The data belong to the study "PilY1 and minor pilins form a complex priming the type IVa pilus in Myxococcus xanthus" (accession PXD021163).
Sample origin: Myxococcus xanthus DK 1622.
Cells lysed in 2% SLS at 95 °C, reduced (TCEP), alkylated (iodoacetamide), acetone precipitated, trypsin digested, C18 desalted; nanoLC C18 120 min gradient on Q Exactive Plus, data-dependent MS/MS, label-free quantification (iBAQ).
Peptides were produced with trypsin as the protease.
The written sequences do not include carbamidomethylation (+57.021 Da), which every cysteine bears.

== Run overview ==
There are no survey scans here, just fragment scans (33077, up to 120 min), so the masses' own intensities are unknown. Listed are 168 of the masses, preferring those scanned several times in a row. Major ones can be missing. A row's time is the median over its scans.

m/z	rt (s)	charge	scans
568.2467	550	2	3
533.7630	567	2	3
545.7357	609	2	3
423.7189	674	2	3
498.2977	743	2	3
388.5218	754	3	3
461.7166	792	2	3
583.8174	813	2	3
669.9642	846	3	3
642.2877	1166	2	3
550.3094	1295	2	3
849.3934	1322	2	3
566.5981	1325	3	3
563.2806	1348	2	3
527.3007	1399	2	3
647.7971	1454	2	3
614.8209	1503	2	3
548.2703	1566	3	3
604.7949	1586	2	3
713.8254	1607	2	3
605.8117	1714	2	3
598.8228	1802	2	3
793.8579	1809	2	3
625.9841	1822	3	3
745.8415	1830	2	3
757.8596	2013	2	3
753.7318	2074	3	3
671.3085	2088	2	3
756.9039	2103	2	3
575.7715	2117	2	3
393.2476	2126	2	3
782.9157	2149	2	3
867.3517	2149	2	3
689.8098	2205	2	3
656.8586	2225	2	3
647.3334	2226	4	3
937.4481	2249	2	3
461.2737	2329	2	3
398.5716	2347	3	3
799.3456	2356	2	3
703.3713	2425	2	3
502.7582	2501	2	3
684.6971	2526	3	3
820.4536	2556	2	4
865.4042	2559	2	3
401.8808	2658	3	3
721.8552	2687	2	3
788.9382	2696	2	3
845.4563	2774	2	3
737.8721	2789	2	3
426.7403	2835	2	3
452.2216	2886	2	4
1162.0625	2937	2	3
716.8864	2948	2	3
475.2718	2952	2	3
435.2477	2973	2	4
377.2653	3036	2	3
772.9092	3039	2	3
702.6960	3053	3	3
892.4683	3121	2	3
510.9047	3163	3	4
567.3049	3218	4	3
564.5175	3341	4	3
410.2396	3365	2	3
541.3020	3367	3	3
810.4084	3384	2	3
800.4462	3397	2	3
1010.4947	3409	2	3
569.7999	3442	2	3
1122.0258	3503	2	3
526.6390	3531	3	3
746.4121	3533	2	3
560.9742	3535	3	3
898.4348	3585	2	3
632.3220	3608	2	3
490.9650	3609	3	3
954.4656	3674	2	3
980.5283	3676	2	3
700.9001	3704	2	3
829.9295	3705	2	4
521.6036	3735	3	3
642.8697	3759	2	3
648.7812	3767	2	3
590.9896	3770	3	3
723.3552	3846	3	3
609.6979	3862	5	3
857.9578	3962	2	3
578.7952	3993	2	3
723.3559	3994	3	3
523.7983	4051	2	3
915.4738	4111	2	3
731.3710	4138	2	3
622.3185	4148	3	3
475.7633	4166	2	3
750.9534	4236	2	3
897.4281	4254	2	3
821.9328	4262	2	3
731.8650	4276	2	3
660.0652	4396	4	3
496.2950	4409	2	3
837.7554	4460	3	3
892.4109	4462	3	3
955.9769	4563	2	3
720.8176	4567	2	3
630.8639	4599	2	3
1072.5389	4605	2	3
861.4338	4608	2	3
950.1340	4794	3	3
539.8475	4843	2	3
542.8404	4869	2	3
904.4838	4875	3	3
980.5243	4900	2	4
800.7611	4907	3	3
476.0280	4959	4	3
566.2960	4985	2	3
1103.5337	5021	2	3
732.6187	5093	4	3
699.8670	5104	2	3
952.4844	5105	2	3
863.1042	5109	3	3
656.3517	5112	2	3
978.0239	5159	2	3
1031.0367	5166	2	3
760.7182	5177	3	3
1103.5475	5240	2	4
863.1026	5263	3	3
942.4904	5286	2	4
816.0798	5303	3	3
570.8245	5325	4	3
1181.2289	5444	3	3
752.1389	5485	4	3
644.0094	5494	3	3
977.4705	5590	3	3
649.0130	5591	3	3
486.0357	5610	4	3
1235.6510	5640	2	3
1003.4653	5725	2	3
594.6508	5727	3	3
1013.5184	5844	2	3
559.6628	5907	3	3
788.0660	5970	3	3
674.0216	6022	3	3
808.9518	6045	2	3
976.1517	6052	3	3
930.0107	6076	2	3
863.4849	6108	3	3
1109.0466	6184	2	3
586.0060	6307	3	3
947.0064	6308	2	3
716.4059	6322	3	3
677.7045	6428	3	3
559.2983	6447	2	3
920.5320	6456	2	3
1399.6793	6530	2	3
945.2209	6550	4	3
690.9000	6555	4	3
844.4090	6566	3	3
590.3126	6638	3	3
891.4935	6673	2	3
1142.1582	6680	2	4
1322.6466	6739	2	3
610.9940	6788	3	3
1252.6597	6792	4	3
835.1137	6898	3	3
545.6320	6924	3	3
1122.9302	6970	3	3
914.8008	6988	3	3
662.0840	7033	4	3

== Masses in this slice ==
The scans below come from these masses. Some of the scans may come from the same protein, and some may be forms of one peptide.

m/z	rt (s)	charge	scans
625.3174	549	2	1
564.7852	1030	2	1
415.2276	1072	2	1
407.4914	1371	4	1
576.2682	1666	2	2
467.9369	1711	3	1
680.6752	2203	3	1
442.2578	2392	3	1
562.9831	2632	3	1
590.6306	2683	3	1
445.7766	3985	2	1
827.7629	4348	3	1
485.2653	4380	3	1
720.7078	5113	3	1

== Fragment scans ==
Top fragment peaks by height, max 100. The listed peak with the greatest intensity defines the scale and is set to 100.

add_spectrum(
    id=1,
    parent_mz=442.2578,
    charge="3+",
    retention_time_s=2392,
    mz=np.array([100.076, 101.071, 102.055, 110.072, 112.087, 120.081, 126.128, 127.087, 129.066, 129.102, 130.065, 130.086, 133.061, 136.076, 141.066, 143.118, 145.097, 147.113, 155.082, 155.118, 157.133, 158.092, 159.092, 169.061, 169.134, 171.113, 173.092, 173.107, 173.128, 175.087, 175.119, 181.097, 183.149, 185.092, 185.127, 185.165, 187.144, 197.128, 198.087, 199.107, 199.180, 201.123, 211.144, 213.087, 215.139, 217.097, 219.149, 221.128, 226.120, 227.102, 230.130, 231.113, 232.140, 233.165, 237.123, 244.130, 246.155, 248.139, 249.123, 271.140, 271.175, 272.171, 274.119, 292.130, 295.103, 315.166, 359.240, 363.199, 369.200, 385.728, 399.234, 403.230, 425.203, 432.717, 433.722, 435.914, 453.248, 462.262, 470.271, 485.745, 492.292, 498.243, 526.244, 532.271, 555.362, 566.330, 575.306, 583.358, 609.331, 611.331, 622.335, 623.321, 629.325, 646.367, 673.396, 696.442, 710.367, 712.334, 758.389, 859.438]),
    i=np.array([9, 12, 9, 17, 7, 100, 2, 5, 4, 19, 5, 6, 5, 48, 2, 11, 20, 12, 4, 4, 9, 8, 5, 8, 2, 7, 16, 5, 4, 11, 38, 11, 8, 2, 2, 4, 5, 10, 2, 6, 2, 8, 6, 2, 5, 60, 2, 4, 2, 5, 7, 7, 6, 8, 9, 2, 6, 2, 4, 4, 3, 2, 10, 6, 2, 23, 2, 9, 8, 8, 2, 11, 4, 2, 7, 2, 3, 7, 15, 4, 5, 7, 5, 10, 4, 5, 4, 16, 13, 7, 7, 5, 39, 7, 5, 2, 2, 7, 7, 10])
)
Annotated peaks: 175.12 y1 +R; 403.23 y3 +VE; 532.27 y4 +E; 629.33 y5 +P; 315.17 y5²⁺; 271.18 b3 +KAA; 399.23 b4 +Q; 470.27 b5 +A; 583.36 b6 +L; 696.44 b7 +L; 158.09 y1-NH3; 363.20 y6-NH3²⁺; 127.09 b3-H2O²⁺; 453.25 b5-NH3; 566.33 b6-NH3; 555.36 a6; 271.14 int AAQ; 101.07 immonium Q; 102.06 immonium E; 112.09 immonium R-NH3
Peptide: KAAQALLPEVER
Certainty: high, 99%
From: Uncharacterized protein (MXAN_2087, Q1DAK7)
Another precursor seems to contribute: ATYQTFLEHGR, 3+, precursor 441.55. Ions: 173.09 b2; 232.14 y2; 369.20 y3; 498.24 y4; 712.33 b6; 758.39 y6; 859.44 y7

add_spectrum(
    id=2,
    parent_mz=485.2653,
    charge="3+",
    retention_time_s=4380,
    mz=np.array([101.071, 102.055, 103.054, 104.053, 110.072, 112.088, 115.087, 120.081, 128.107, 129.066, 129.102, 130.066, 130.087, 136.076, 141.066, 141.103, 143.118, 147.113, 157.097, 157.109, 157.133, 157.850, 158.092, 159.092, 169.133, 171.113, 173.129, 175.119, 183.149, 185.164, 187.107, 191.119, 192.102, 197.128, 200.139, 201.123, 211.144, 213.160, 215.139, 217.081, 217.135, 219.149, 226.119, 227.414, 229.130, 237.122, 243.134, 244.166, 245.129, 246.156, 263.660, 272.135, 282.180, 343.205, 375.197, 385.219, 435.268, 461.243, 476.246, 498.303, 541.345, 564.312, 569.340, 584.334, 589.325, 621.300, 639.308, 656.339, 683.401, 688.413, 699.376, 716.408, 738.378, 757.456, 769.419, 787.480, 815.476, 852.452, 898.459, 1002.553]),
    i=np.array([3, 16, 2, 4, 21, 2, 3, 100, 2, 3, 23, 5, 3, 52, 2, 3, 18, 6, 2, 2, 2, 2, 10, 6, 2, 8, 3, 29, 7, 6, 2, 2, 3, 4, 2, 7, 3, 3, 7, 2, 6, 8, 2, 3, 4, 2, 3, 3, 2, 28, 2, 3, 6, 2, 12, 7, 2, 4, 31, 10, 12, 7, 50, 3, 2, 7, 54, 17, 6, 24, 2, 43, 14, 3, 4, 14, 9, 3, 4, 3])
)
Annotated peaks: 175.12 y1 +R; 246.16 y2 +A; 375.20 y3 +E; 476.25 y4 +T; 639.31 y5 +Y; 738.38 y6 +V; 272.14 b2 +RD; 385.22 b3 +L; 498.30 b4 +L; 569.34 b5 +A; 716.41 b6 +F; 815.48 b7 +V; 157.11 y1-H2O; 158.09 y1-NH3; 229.13 y2-NH3; 621.30 y5-H2O; 699.38 b6-NH3; 541.35 a5; 688.41 a6; 787.48 a7; 102.06 immonium E; 112.09 immonium R-NH3; 120.08 immonium F; 136.08 immonium Y
Peptide: RDLLAFVYTEAR
Certainty: high, 99%
From: Uncharacterized protein (MXAN_2087, Q1DAK7)

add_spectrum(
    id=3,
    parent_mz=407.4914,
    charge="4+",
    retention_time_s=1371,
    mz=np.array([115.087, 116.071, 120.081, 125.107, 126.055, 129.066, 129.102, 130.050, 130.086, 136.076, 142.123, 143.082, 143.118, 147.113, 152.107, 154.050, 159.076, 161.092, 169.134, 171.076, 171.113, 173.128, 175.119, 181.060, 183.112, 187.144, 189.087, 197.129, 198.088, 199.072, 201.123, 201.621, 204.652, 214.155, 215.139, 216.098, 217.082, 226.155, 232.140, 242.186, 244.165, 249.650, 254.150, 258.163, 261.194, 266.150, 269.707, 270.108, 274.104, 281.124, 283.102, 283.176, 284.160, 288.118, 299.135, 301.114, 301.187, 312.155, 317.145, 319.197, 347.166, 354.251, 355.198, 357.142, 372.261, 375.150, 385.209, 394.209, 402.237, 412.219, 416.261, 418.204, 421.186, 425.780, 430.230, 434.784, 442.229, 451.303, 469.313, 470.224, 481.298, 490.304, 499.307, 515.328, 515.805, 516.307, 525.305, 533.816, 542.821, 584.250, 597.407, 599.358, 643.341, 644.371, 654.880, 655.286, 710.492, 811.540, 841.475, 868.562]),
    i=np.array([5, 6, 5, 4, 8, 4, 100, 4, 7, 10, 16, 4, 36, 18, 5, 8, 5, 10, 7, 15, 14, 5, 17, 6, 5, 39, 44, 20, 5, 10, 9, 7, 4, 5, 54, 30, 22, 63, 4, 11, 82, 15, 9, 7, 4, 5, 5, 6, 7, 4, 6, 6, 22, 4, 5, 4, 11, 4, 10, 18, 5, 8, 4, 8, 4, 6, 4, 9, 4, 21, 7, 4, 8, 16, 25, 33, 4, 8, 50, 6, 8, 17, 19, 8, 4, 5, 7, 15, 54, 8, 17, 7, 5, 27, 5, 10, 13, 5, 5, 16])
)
Annotated peaks: 147.11 y1 +K; 244.17 y2 +P; 372.26 y3 +K; 469.31 y4 +P; 597.41 y5 +K; 710.49 y6 +L; 811.54 y7 +T; 868.56 y8 +G; 434.78 y8²⁺; 499.31 y9²⁺ +E; 542.82 y10²⁺ +S; 599.36 y11²⁺ +I; 215.14 b2 +LT; 430.23 b4 +SQ; 129.10 y1-H2O; 130.09 y1-NH3; 226.16 y2-H2O; 354.25 y3-H2O; 451.30 y4-H2O; 425.78 y8-H2O²⁺; 490.30 y9-H2O²⁺; 533.82 y10-H2O²⁺; 654.88 y12-NH3²⁺; 197.13 b2-H2O; 284.16 b3-H2O; 412.22 b4-H2O; 525.31 b5-H2O; 187.14 a2; 402.24 a4; 159.08 int GT; 161.09 int TS-CO; 171.08 int TS-H2O; 173.13 int IS-CO; 183.11 int IS-H2O; 189.09 int TS; 198.09 int SQ-H2O; 199.07 int SE-H2O; 201.12 int IS; 216.10 int SQ; 217.08 int SE; 242.19 int LK; 270.11 int EGT-H2O; 274.10 int SEG; 288.12 int EGT; 299.14 int TSQ-H2O; 317.15 int TSQ; 375.15 int SEGT
Peptide: LTSQISEGTLKPKPK
Certainty: high, 99%
From: Transcription termination/antitermination protein NusG (nusG, Q1D7U8)

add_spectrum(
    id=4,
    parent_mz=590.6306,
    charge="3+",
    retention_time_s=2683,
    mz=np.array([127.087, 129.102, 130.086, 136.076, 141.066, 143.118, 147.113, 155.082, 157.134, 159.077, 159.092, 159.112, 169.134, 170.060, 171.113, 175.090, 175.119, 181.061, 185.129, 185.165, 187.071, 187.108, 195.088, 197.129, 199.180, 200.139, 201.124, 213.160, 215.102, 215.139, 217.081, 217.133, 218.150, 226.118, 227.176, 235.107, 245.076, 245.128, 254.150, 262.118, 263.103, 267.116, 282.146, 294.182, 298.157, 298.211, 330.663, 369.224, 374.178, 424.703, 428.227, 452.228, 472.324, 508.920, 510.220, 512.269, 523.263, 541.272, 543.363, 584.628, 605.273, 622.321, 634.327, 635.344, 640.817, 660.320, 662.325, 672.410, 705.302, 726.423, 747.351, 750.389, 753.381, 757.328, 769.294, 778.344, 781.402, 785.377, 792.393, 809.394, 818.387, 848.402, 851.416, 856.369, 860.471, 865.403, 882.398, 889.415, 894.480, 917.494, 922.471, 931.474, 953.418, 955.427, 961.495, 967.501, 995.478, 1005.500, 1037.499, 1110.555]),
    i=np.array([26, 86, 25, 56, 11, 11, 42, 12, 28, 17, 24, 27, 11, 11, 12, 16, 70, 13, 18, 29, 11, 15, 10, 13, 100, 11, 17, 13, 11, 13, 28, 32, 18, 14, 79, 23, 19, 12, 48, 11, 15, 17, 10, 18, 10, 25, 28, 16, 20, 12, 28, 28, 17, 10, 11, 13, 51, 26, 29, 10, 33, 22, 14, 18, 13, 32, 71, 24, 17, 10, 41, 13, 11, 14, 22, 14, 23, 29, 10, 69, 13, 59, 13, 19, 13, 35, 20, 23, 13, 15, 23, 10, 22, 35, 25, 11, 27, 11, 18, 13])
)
Annotated peaks: 175.12 y1 +R; 452.23 y3 +YN; 523.26 y4 +A; 660.32 y5 +H; 330.66 y5²⁺; 747.35 y6 +S; 374.18 y6²⁺; 848.40 y7 +T; 424.70 y7²⁺; 961.50 y8 +L; 428.23 b4; 662.33 b6 +YA; 809.39 b7 +F; 922.47 b8 +L; 512.27 b9²⁺ +T; 1110.56 b10 +S; 1005.50 b9-H2O; 634.33 a6; 781.40 a7; 894.48 a8; 584.63 precursor-H2O³⁺; 136.08 immonium Y
Peptide: RVGDYAFLTSHAYNR
Certainty: high, 99%
From: Uncharacterized protein (MXAN_2087, Q1DAK7)

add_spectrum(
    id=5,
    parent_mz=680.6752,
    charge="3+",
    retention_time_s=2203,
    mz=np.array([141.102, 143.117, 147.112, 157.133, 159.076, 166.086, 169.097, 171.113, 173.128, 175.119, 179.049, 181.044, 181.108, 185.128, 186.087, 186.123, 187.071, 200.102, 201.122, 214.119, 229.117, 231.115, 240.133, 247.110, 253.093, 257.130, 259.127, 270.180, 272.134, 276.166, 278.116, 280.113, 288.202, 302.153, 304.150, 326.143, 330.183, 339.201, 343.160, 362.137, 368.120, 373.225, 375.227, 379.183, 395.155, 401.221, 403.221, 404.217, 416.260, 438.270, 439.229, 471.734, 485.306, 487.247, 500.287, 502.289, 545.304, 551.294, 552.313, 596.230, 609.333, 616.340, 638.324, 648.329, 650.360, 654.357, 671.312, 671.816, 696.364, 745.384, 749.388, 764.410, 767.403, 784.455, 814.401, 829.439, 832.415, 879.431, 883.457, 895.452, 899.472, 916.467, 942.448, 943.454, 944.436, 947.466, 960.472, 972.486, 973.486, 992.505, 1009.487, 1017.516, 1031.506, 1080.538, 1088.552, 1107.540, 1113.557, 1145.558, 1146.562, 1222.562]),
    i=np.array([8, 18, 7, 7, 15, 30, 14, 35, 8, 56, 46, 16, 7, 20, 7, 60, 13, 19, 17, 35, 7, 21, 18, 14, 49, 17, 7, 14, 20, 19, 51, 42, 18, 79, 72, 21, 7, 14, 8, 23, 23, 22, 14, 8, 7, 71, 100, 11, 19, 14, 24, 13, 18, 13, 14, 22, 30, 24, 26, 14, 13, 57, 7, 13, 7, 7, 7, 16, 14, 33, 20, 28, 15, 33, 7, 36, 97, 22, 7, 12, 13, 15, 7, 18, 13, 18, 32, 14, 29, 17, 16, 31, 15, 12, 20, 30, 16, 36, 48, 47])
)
Annotated peaks: 175.12 y1 +R; 288.20 y2 +L; 416.26 y3 +Q; 545.30 y4 +E; 616.34 y5 +A; 745.38 y6 +E; 832.42 y7 +S; 960.47 y8 +Q; 1031.51 y9 +A; 1145.56 y11 +GG; 326.14 b3 +TSH; 439.23 b4 +L; 552.31 b5 +L; 609.33 b6 +G; 696.36 b7 +S; 767.40 b8 +A; 895.45 b9 +Q; 1080.54 b12 +GGA; 814.40 y7-H2O; 943.45 y8-NH3; 471.73 y8-H2O²⁺; 749.39 b8-H2O; 186.09 int GGA
Peptide: TSHLLGSAQGGAQSEAEQLR
Certainty: high, 99%
From: Polyketide synthase (mchA, Q1D518)
Another precursor seems to contribute: NVETSPIDTVER, 2+, precursor 680.34. Ions: 214.12 b2; 343.16 b3; 829.44 y7; 916.47 y8; 1017.52 y9; 1146.56 y10

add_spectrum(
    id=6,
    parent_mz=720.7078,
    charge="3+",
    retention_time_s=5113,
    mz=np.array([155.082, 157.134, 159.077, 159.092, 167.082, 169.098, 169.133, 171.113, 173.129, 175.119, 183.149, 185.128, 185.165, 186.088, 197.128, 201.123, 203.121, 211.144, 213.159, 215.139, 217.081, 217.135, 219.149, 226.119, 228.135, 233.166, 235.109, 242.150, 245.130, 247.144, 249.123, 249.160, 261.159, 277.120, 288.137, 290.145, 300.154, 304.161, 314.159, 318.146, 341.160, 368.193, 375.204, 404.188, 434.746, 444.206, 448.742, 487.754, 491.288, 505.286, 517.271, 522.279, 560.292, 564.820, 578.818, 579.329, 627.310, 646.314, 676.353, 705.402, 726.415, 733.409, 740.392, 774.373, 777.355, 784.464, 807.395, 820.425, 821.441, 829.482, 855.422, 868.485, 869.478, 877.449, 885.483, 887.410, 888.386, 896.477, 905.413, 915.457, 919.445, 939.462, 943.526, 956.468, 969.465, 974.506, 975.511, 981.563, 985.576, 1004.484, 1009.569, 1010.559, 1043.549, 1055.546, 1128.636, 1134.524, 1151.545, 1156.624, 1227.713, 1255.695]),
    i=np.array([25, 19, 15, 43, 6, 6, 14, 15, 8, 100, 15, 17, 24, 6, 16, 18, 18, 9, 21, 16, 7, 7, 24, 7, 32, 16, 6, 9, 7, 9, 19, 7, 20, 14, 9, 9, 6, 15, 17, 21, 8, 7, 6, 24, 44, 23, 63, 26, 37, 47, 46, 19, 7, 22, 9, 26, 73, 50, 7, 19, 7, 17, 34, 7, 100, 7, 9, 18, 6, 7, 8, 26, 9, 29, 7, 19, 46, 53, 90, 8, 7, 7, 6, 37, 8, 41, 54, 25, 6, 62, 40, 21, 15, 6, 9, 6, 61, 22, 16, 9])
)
Annotated peaks: 175.12 y1 +R; 290.15 y2 +D; 404.19 y3 +N; 517.27 y4 +L; 646.31 y5 +E; 777.36 y6 +M; 905.41 y7 +Q; 1004.48 y8 +V; 1151.55 y9 +F; 733.41 b6; 896.48 b7 +Y; 448.74 b7²⁺; 1009.57 b8 +I; 505.29 b8²⁺; 1156.62 b9 +F; 578.82 b9²⁺; 1255.70 b10 +V; 887.41 y7-H2O; 888.39 y7-NH3; 444.21 y7-H2O²⁺; 1134.52 y9-NH3; 868.49 a7; 981.56 a8; 1128.64 a9; 155.08 int PG; 217.14 int FP-CO; 219.15 int FV-CO; 228.14 int VQ; 233.17 int IF-CO; 245.13 int FP; 247.14 int FV; 261.16 int IF; 318.15 int PGY; 375.20 int FVQ
Peptide: RKFFPGYIFVQMELNDR
Certainty: high, 99%
From: Transcription termination/antitermination protein NusG (nusG, Q1D7U8)

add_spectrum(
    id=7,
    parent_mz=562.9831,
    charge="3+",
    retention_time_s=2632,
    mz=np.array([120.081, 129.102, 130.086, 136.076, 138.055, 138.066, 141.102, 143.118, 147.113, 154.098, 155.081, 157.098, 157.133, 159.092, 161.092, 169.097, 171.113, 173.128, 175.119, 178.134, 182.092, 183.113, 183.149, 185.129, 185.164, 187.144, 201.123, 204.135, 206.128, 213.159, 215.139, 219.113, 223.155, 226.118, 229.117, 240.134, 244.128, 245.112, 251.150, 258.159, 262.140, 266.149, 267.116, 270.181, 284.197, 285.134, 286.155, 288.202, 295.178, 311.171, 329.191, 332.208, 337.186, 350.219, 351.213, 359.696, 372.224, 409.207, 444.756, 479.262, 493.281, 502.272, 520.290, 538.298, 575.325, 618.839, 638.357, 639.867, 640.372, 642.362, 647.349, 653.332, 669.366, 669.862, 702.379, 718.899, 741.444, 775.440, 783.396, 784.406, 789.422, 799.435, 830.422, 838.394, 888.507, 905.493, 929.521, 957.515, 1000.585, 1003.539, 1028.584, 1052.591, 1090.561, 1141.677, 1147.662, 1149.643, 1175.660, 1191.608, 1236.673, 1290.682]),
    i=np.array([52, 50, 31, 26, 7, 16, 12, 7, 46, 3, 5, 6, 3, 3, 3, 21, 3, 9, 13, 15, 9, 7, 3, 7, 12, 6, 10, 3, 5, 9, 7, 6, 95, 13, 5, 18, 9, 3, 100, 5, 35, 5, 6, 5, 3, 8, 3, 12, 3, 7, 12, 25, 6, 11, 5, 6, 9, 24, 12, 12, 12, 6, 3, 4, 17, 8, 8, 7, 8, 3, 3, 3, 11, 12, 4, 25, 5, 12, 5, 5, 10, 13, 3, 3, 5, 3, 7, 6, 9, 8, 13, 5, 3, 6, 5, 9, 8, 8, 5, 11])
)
Annotated peaks: 147.11 y1 +K; 262.14 y2 +D; 409.21 y3 +F; 702.38 y6 +PPV; 799.44 y7 +P; 1052.59 y9 +PR; 1149.64 y10 +P; 575.33 y10²⁺; 1236.67 y11 +S; 618.84 y11²⁺; 669.37 y12²⁺ +T; 718.90 y13²⁺ +V; 775.44 y14²⁺ +L; 251.15 b2 +HL; 350.22 b3 +V; 538.30 b5 +TS; 888.51 b8 +PPR; 444.76 b8²⁺; 493.28 b9²⁺ +P; 639.87 b12²⁺ +PPV; 129.10 y1-H2O; 130.09 y1-NH3; 244.13 y2-H2O; 245.11 y2-NH3; 332.21 b3-H2O; 520.29 b5-H2O; 223.16 a2; 173.13 int VT-CO; 183.11 int VT-H2O; 185.16 int LV-CO; 201.12 int VT; 213.16 int LV; 351.21 int PPR; 653.33 int PPPVFD; 120.08 immonium F; 640.37 b12²⁺+i; 669.86 y12²⁺+i
Peptide: HLVTSPPRPPPVFDK
Certainty: high, 99%
From: Uncharacterized protein (MXAN_2087, Q1DAK7)

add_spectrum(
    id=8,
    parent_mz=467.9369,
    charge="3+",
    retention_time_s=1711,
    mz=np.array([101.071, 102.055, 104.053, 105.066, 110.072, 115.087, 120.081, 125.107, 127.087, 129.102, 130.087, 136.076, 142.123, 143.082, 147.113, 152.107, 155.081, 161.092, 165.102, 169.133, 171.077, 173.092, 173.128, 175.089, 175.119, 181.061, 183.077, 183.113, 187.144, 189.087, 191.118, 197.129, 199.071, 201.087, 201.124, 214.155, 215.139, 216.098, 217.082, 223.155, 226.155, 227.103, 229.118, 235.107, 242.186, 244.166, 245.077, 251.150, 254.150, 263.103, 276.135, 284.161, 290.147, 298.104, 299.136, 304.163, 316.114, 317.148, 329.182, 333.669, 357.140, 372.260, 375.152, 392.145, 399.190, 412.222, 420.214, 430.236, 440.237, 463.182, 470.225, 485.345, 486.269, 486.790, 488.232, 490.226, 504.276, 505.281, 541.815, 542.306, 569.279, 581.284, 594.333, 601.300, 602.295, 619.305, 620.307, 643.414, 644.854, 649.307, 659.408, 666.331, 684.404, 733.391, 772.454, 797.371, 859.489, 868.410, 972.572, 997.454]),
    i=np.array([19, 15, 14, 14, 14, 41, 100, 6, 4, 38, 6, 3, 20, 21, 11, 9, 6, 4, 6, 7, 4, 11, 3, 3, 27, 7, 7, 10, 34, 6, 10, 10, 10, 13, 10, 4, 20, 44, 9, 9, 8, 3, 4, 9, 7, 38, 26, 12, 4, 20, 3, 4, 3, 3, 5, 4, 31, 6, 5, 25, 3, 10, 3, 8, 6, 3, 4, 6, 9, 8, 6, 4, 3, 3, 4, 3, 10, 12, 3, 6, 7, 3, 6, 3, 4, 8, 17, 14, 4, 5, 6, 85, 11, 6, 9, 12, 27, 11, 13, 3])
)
Compared with scan 3, this peptide measures about 225.15 Da lighter. The peaks in common include scan 3's b2, y1, y2 and y3. Moved by the same mass, divided by the ion's charge: scan 3's y6 to 485.35 (y4 here), y8 to 643.41 (y6 here), y11²⁺ to 486.79 (y9²⁺ here).
Annotated peaks: 147.11 y1 +K; 244.17 y2 +P; 372.26 y3 +K; 485.35 y4 +L; 643.41 y6 +GT; 772.45 y7 +E; 859.49 y8 +S; 972.57 y9 +I; 486.79 y9²⁺; 594.33 y11²⁺ +SQ; 644.85 y12²⁺ +T; 215.14 b2 +LT; 129.10 y1-H2O; 130.09 y1-NH3; 226.16 y2-H2O; 541.82 y10-H2O²⁺; 542.31 y10-NH3²⁺; 197.13 b2-H2O; 284.16 b3-H2O; 412.22 b4-H2O; 187.14 a2; 101.07 immonium Q; 102.06 immonium E
Peptide: LTSQISEGTLKPK
Certainty: high, 99%
From: Transcription termination/antitermination protein NusG (nusG, Q1D7U8)

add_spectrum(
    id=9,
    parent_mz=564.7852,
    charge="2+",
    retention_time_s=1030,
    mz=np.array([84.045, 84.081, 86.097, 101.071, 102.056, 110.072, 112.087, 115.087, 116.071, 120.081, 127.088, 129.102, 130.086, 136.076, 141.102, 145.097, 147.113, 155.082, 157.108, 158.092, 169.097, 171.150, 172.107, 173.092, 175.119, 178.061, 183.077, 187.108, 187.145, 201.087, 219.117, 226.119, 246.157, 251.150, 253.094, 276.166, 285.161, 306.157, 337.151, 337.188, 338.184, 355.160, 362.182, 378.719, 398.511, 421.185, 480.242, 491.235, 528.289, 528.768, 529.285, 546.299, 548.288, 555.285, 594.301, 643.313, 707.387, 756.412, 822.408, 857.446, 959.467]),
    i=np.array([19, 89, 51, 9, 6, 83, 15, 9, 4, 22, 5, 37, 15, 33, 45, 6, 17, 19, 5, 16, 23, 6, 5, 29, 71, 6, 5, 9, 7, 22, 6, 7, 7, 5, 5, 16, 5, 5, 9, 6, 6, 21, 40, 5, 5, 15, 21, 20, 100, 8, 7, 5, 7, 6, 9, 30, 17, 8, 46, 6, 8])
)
Annotated peaks: 175.12 y1 +R; 528.29 y4 +PQQ; 643.31 y5 +D; 857.45 y7 +TL; 201.09 b2 +EA; 157.11 y1-H2O; 158.09 y1-NH3; 183.08 b2-H2O; 355.16 b4-H2O; 102.06 a1; 173.09 a2; 84.05 immonium E-H2O; 86.10 immonium L/I; 101.07 immonium Q; 112.09 immonium R-NH3
Peptide: EAATLDPQQR
Certainty: high, 99%
From: Polyketide synthase (mchA, Q1D518)

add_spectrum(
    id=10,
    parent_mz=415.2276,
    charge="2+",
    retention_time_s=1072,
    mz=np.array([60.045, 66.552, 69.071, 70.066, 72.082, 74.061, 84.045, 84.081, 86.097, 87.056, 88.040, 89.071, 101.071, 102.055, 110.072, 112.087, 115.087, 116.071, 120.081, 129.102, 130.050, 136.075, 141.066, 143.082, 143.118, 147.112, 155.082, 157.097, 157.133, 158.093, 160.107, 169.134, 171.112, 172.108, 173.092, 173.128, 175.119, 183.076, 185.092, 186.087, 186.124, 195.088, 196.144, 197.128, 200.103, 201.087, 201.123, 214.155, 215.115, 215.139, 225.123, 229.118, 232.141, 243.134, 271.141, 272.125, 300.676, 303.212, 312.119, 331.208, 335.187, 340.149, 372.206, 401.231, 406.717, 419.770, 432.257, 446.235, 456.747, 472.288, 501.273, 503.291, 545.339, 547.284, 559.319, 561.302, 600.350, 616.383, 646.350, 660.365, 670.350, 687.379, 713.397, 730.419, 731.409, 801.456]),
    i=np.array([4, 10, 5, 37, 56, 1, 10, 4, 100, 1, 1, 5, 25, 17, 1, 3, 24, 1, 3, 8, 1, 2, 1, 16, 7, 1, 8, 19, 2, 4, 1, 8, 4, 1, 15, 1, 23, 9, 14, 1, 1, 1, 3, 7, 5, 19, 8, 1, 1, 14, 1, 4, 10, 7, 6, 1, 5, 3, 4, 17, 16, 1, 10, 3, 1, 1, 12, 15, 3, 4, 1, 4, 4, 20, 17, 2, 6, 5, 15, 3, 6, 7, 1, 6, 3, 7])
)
Annotated peaks: 175.12 y1 +R; 232.14 y2 +G; 331.21 y3 +V; 446.24 y4 +D; 559.32 y5 +L; 687.38 y6 +Q; 143.08 b2 +AA; 271.14 b3 +Q; 158.09 y1-NH3; 215.12 y2-NH3; 670.35 y6-NH3; 335.19 y6-H2O²⁺; 115.09 a2; 406.72 precursor-NH3²⁺; 129.10 int VG-CO; 157.10 int VG; 172.11 int AQ-CO; 200.10 int AQ; 201.12 int LD-CO; 229.12 int LD; 272.13 int DVG; 72.08 immonium V; 84.05 immonium Q-NH3; 86.10 immonium L/I; 88.04 immonium D; 101.07 immonium Q; 112.09 immonium R-NH3
Peptide: AAQLDVGR
Certainty: fairly high, 90%
From: Uncharacterized protein (MXAN_2087, Q1DAK7)

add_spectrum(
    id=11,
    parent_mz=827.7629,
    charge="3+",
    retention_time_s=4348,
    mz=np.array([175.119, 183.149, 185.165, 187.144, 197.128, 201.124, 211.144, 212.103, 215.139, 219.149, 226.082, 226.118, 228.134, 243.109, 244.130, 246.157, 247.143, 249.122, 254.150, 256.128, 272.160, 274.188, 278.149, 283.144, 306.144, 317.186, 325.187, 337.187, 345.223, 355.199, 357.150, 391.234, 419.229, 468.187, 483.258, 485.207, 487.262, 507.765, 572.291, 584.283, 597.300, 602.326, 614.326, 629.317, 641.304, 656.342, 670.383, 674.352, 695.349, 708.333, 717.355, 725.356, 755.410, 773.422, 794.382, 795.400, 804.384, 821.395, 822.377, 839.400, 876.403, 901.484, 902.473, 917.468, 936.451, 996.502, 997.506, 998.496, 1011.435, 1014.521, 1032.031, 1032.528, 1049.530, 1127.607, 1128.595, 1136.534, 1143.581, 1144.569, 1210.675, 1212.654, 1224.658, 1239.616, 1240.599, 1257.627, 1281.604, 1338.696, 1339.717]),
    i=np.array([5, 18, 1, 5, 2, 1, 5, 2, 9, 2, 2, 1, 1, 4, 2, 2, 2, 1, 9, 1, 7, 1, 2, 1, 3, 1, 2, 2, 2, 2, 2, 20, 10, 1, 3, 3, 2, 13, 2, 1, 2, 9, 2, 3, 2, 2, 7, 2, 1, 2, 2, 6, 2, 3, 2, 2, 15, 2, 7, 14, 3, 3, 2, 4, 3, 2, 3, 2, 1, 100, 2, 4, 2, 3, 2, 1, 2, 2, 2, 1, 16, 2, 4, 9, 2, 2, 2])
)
Annotated peaks: 175.12 y1 +R; 246.16 y2 +A; 345.22 y3 +V; 602.33 y5 +QE; 717.36 y6 +D; 804.38 y7 +S; 917.47 y8 +I; 1014.52 y9 +P; 507.77 y9²⁺; 1127.61 y10 +L; 1224.66 y11 +P; 1338.70 y12 +N; 1032.03 y19²⁺; 215.14 b2 +IT; 272.16 b3 +G; 419.23 b4 +F; 674.35 b7 +PGT; 773.42 b8 +V; 901.48 b9 +Q; 1143.58 b11 +NQ; 1257.63 b12 +N; 197.13 b2-H2O; 254.15 b3-H2O; 656.34 b7-H2O; 755.41 b8-H2O; 997.51 b10-H2O; 998.50 b10-NH3; 1239.62 b12-H2O; 1240.60 b12-NH3; 187.14 a2; 391.23 a4; 183.15 int PL-CO; 201.12 int TV; 211.14 int PL; 212.10 int NP; 228.13 int VQ; 243.11 int QN; 256.13 int PGT; 306.14 int TGF; 325.19 int NPL; 355.20 int PGTV; 357.15 int NQN; 483.26 int PGTVQ; 485.21 int QNQN; 597.30 int PGTVQN; 1032.53 y19²⁺+i
Peptide: ITGFPGTVQNQNPLPISDQEVAR
Certainty: high, 99%
From: Transcription termination/antitermination protein NusG (nusG, Q1D7U8)

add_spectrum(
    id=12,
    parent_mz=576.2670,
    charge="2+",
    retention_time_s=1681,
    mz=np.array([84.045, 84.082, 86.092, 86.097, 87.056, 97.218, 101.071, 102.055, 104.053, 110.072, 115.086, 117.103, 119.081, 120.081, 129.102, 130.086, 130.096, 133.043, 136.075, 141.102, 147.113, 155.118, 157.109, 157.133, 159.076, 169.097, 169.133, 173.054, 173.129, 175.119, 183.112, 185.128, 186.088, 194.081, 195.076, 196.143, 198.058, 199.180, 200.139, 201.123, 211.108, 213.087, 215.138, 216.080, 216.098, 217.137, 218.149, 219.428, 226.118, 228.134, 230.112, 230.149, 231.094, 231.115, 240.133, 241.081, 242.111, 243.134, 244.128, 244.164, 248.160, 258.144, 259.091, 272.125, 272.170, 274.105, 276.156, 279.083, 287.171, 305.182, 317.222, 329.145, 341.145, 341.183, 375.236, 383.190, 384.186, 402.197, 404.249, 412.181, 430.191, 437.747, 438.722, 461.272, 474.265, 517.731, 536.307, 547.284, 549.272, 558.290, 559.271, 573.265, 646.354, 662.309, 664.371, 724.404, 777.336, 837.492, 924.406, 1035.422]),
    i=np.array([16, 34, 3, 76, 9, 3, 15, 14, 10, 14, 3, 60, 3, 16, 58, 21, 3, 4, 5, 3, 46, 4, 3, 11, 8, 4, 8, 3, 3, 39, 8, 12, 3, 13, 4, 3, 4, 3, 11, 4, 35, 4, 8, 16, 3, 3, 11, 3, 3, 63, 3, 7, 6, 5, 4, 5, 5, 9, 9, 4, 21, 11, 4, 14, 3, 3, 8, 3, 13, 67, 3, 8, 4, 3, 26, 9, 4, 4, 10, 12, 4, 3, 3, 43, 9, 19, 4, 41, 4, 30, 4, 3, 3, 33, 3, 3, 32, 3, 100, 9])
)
Annotated peaks: 175.12 y1 +R; 375.24 y3 +TV; 547.28 y5 +GD; 662.31 y6 +D; 777.34 y7 +D; 924.41 y8 +F; 228.13 b2 +VQ; 157.11 y1-H2O; 517.73 y9-H2O²⁺; 211.11 b2-NH3; 200.14 a2; 274.11 int GDT; 84.05 immonium Q-NH3; 101.07 immonium Q; 120.08 immonium F
Peptide: VQFDDGDTVR
Certainty: fairly high, 90%
From: Transcription termination/antitermination protein NusG (nusG, Q1D7U8)

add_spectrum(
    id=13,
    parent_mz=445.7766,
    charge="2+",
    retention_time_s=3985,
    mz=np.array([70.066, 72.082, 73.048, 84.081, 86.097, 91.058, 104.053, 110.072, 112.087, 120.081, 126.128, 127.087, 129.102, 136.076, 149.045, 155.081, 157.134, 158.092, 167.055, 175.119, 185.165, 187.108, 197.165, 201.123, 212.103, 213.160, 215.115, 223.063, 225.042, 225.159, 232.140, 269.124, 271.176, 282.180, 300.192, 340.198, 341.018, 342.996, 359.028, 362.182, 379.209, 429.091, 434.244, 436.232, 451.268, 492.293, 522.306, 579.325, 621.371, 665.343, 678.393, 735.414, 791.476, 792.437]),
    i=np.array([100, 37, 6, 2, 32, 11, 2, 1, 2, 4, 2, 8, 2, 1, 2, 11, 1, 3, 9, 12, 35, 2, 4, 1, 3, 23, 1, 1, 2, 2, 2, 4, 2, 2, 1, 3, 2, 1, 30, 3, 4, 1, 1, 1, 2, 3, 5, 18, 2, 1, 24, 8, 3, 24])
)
Annotated peaks: 175.12 y1 +R; 232.14 y2 +G; 379.21 y3 +F; 492.29 y4 +I; 579.33 y5 +S; 678.39 y6 +V; 791.48 y7 +L; 213.16 b2 +VL; 158.09 y1-NH3; 215.12 y2-NH3; 362.18 y3-NH3; 185.17 a2; 187.11 int VS; 201.12 int SI; 282.18 int LVS-H2O; 300.19 int LVS; 72.08 immonium V; 86.10 immonium L/I; 112.09 immonium R-NH3; 120.08 immonium F
Peptide: VLVSIFGR
Certainty: high, 99%
From: Transcription termination/antitermination protein NusG (nusG, Q1D7U8)

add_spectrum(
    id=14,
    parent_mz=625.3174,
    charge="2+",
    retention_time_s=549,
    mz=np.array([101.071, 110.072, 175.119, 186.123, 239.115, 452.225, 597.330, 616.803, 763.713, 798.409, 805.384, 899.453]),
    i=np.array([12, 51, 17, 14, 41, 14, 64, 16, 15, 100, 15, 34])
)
Annotated peaks: 175.12 y1 +R; 798.41 y7; 899.45 y8 +T; 452.23 b4; 186.12 a2; 616.80 precursor-NH3²⁺; 239.12 int HT; 101.07 immonium Q; 110.07 immonium H
Peptide: NVHTPPETQAR
Certainty: fairly high, 90%
From: Polyketide synthase (mchA, Q1D518)

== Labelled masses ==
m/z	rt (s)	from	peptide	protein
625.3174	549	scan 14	NVHTPPETQAR	mchA
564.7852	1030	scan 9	EAATLDPQQR	mchA
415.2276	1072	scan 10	AAQLDVGR	Uncharacterized protein (Q1DAK7)
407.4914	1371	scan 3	LTSQISEGTLKPKPK	nusG
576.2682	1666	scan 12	VQFDDGDTVR	nusG
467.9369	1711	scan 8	LTSQISEGTLKPK	nusG
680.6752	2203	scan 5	TSHLLGSAQGGAQSEAEQLR	mchA
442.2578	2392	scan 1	KAAQALLPEVER	Uncharacterized protein (Q1DAK7)
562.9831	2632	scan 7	HLVTSPPRPPPVFDK	Uncharacterized protein (Q1DAK7)
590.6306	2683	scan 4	RVGDYAFLTSHAYNR	Uncharacterized protein (Q1DAK7)
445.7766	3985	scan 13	VLVSIFGR	nusG
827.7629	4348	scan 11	ITGFPGTVQNQNPLPISDQEVAR	nusG
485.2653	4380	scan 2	RDLLAFVYTEAR	Uncharacterized protein (Q1DAK7)
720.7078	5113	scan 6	RKFFPGYIFVQMELNDR	nusG

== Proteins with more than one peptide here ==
- Scans 1, 2, 4, 7 and 10: 5 peptides of Uncharacterized protein (MXAN_2087, Q1DAK7). These scans cover residues 18-25, 59-70, 132-146, 174-188 and 249-260 of its 358 residues.
- Scans 3, 6, 8, 11, 12 and 13: 6 peptides of Transcription termination/antitermination protein NusG (nusG, Q1D7U8). These scans cover residues 58-74, 85-132 and 157-164 of its 180 residues.
- Scans 5, 9 and 14: 3 peptides of Polyketide synthase (mchA, Q1D518). These scans cover residues 92-101, 1019-1029 and 1994-2013 of its 2152 residues.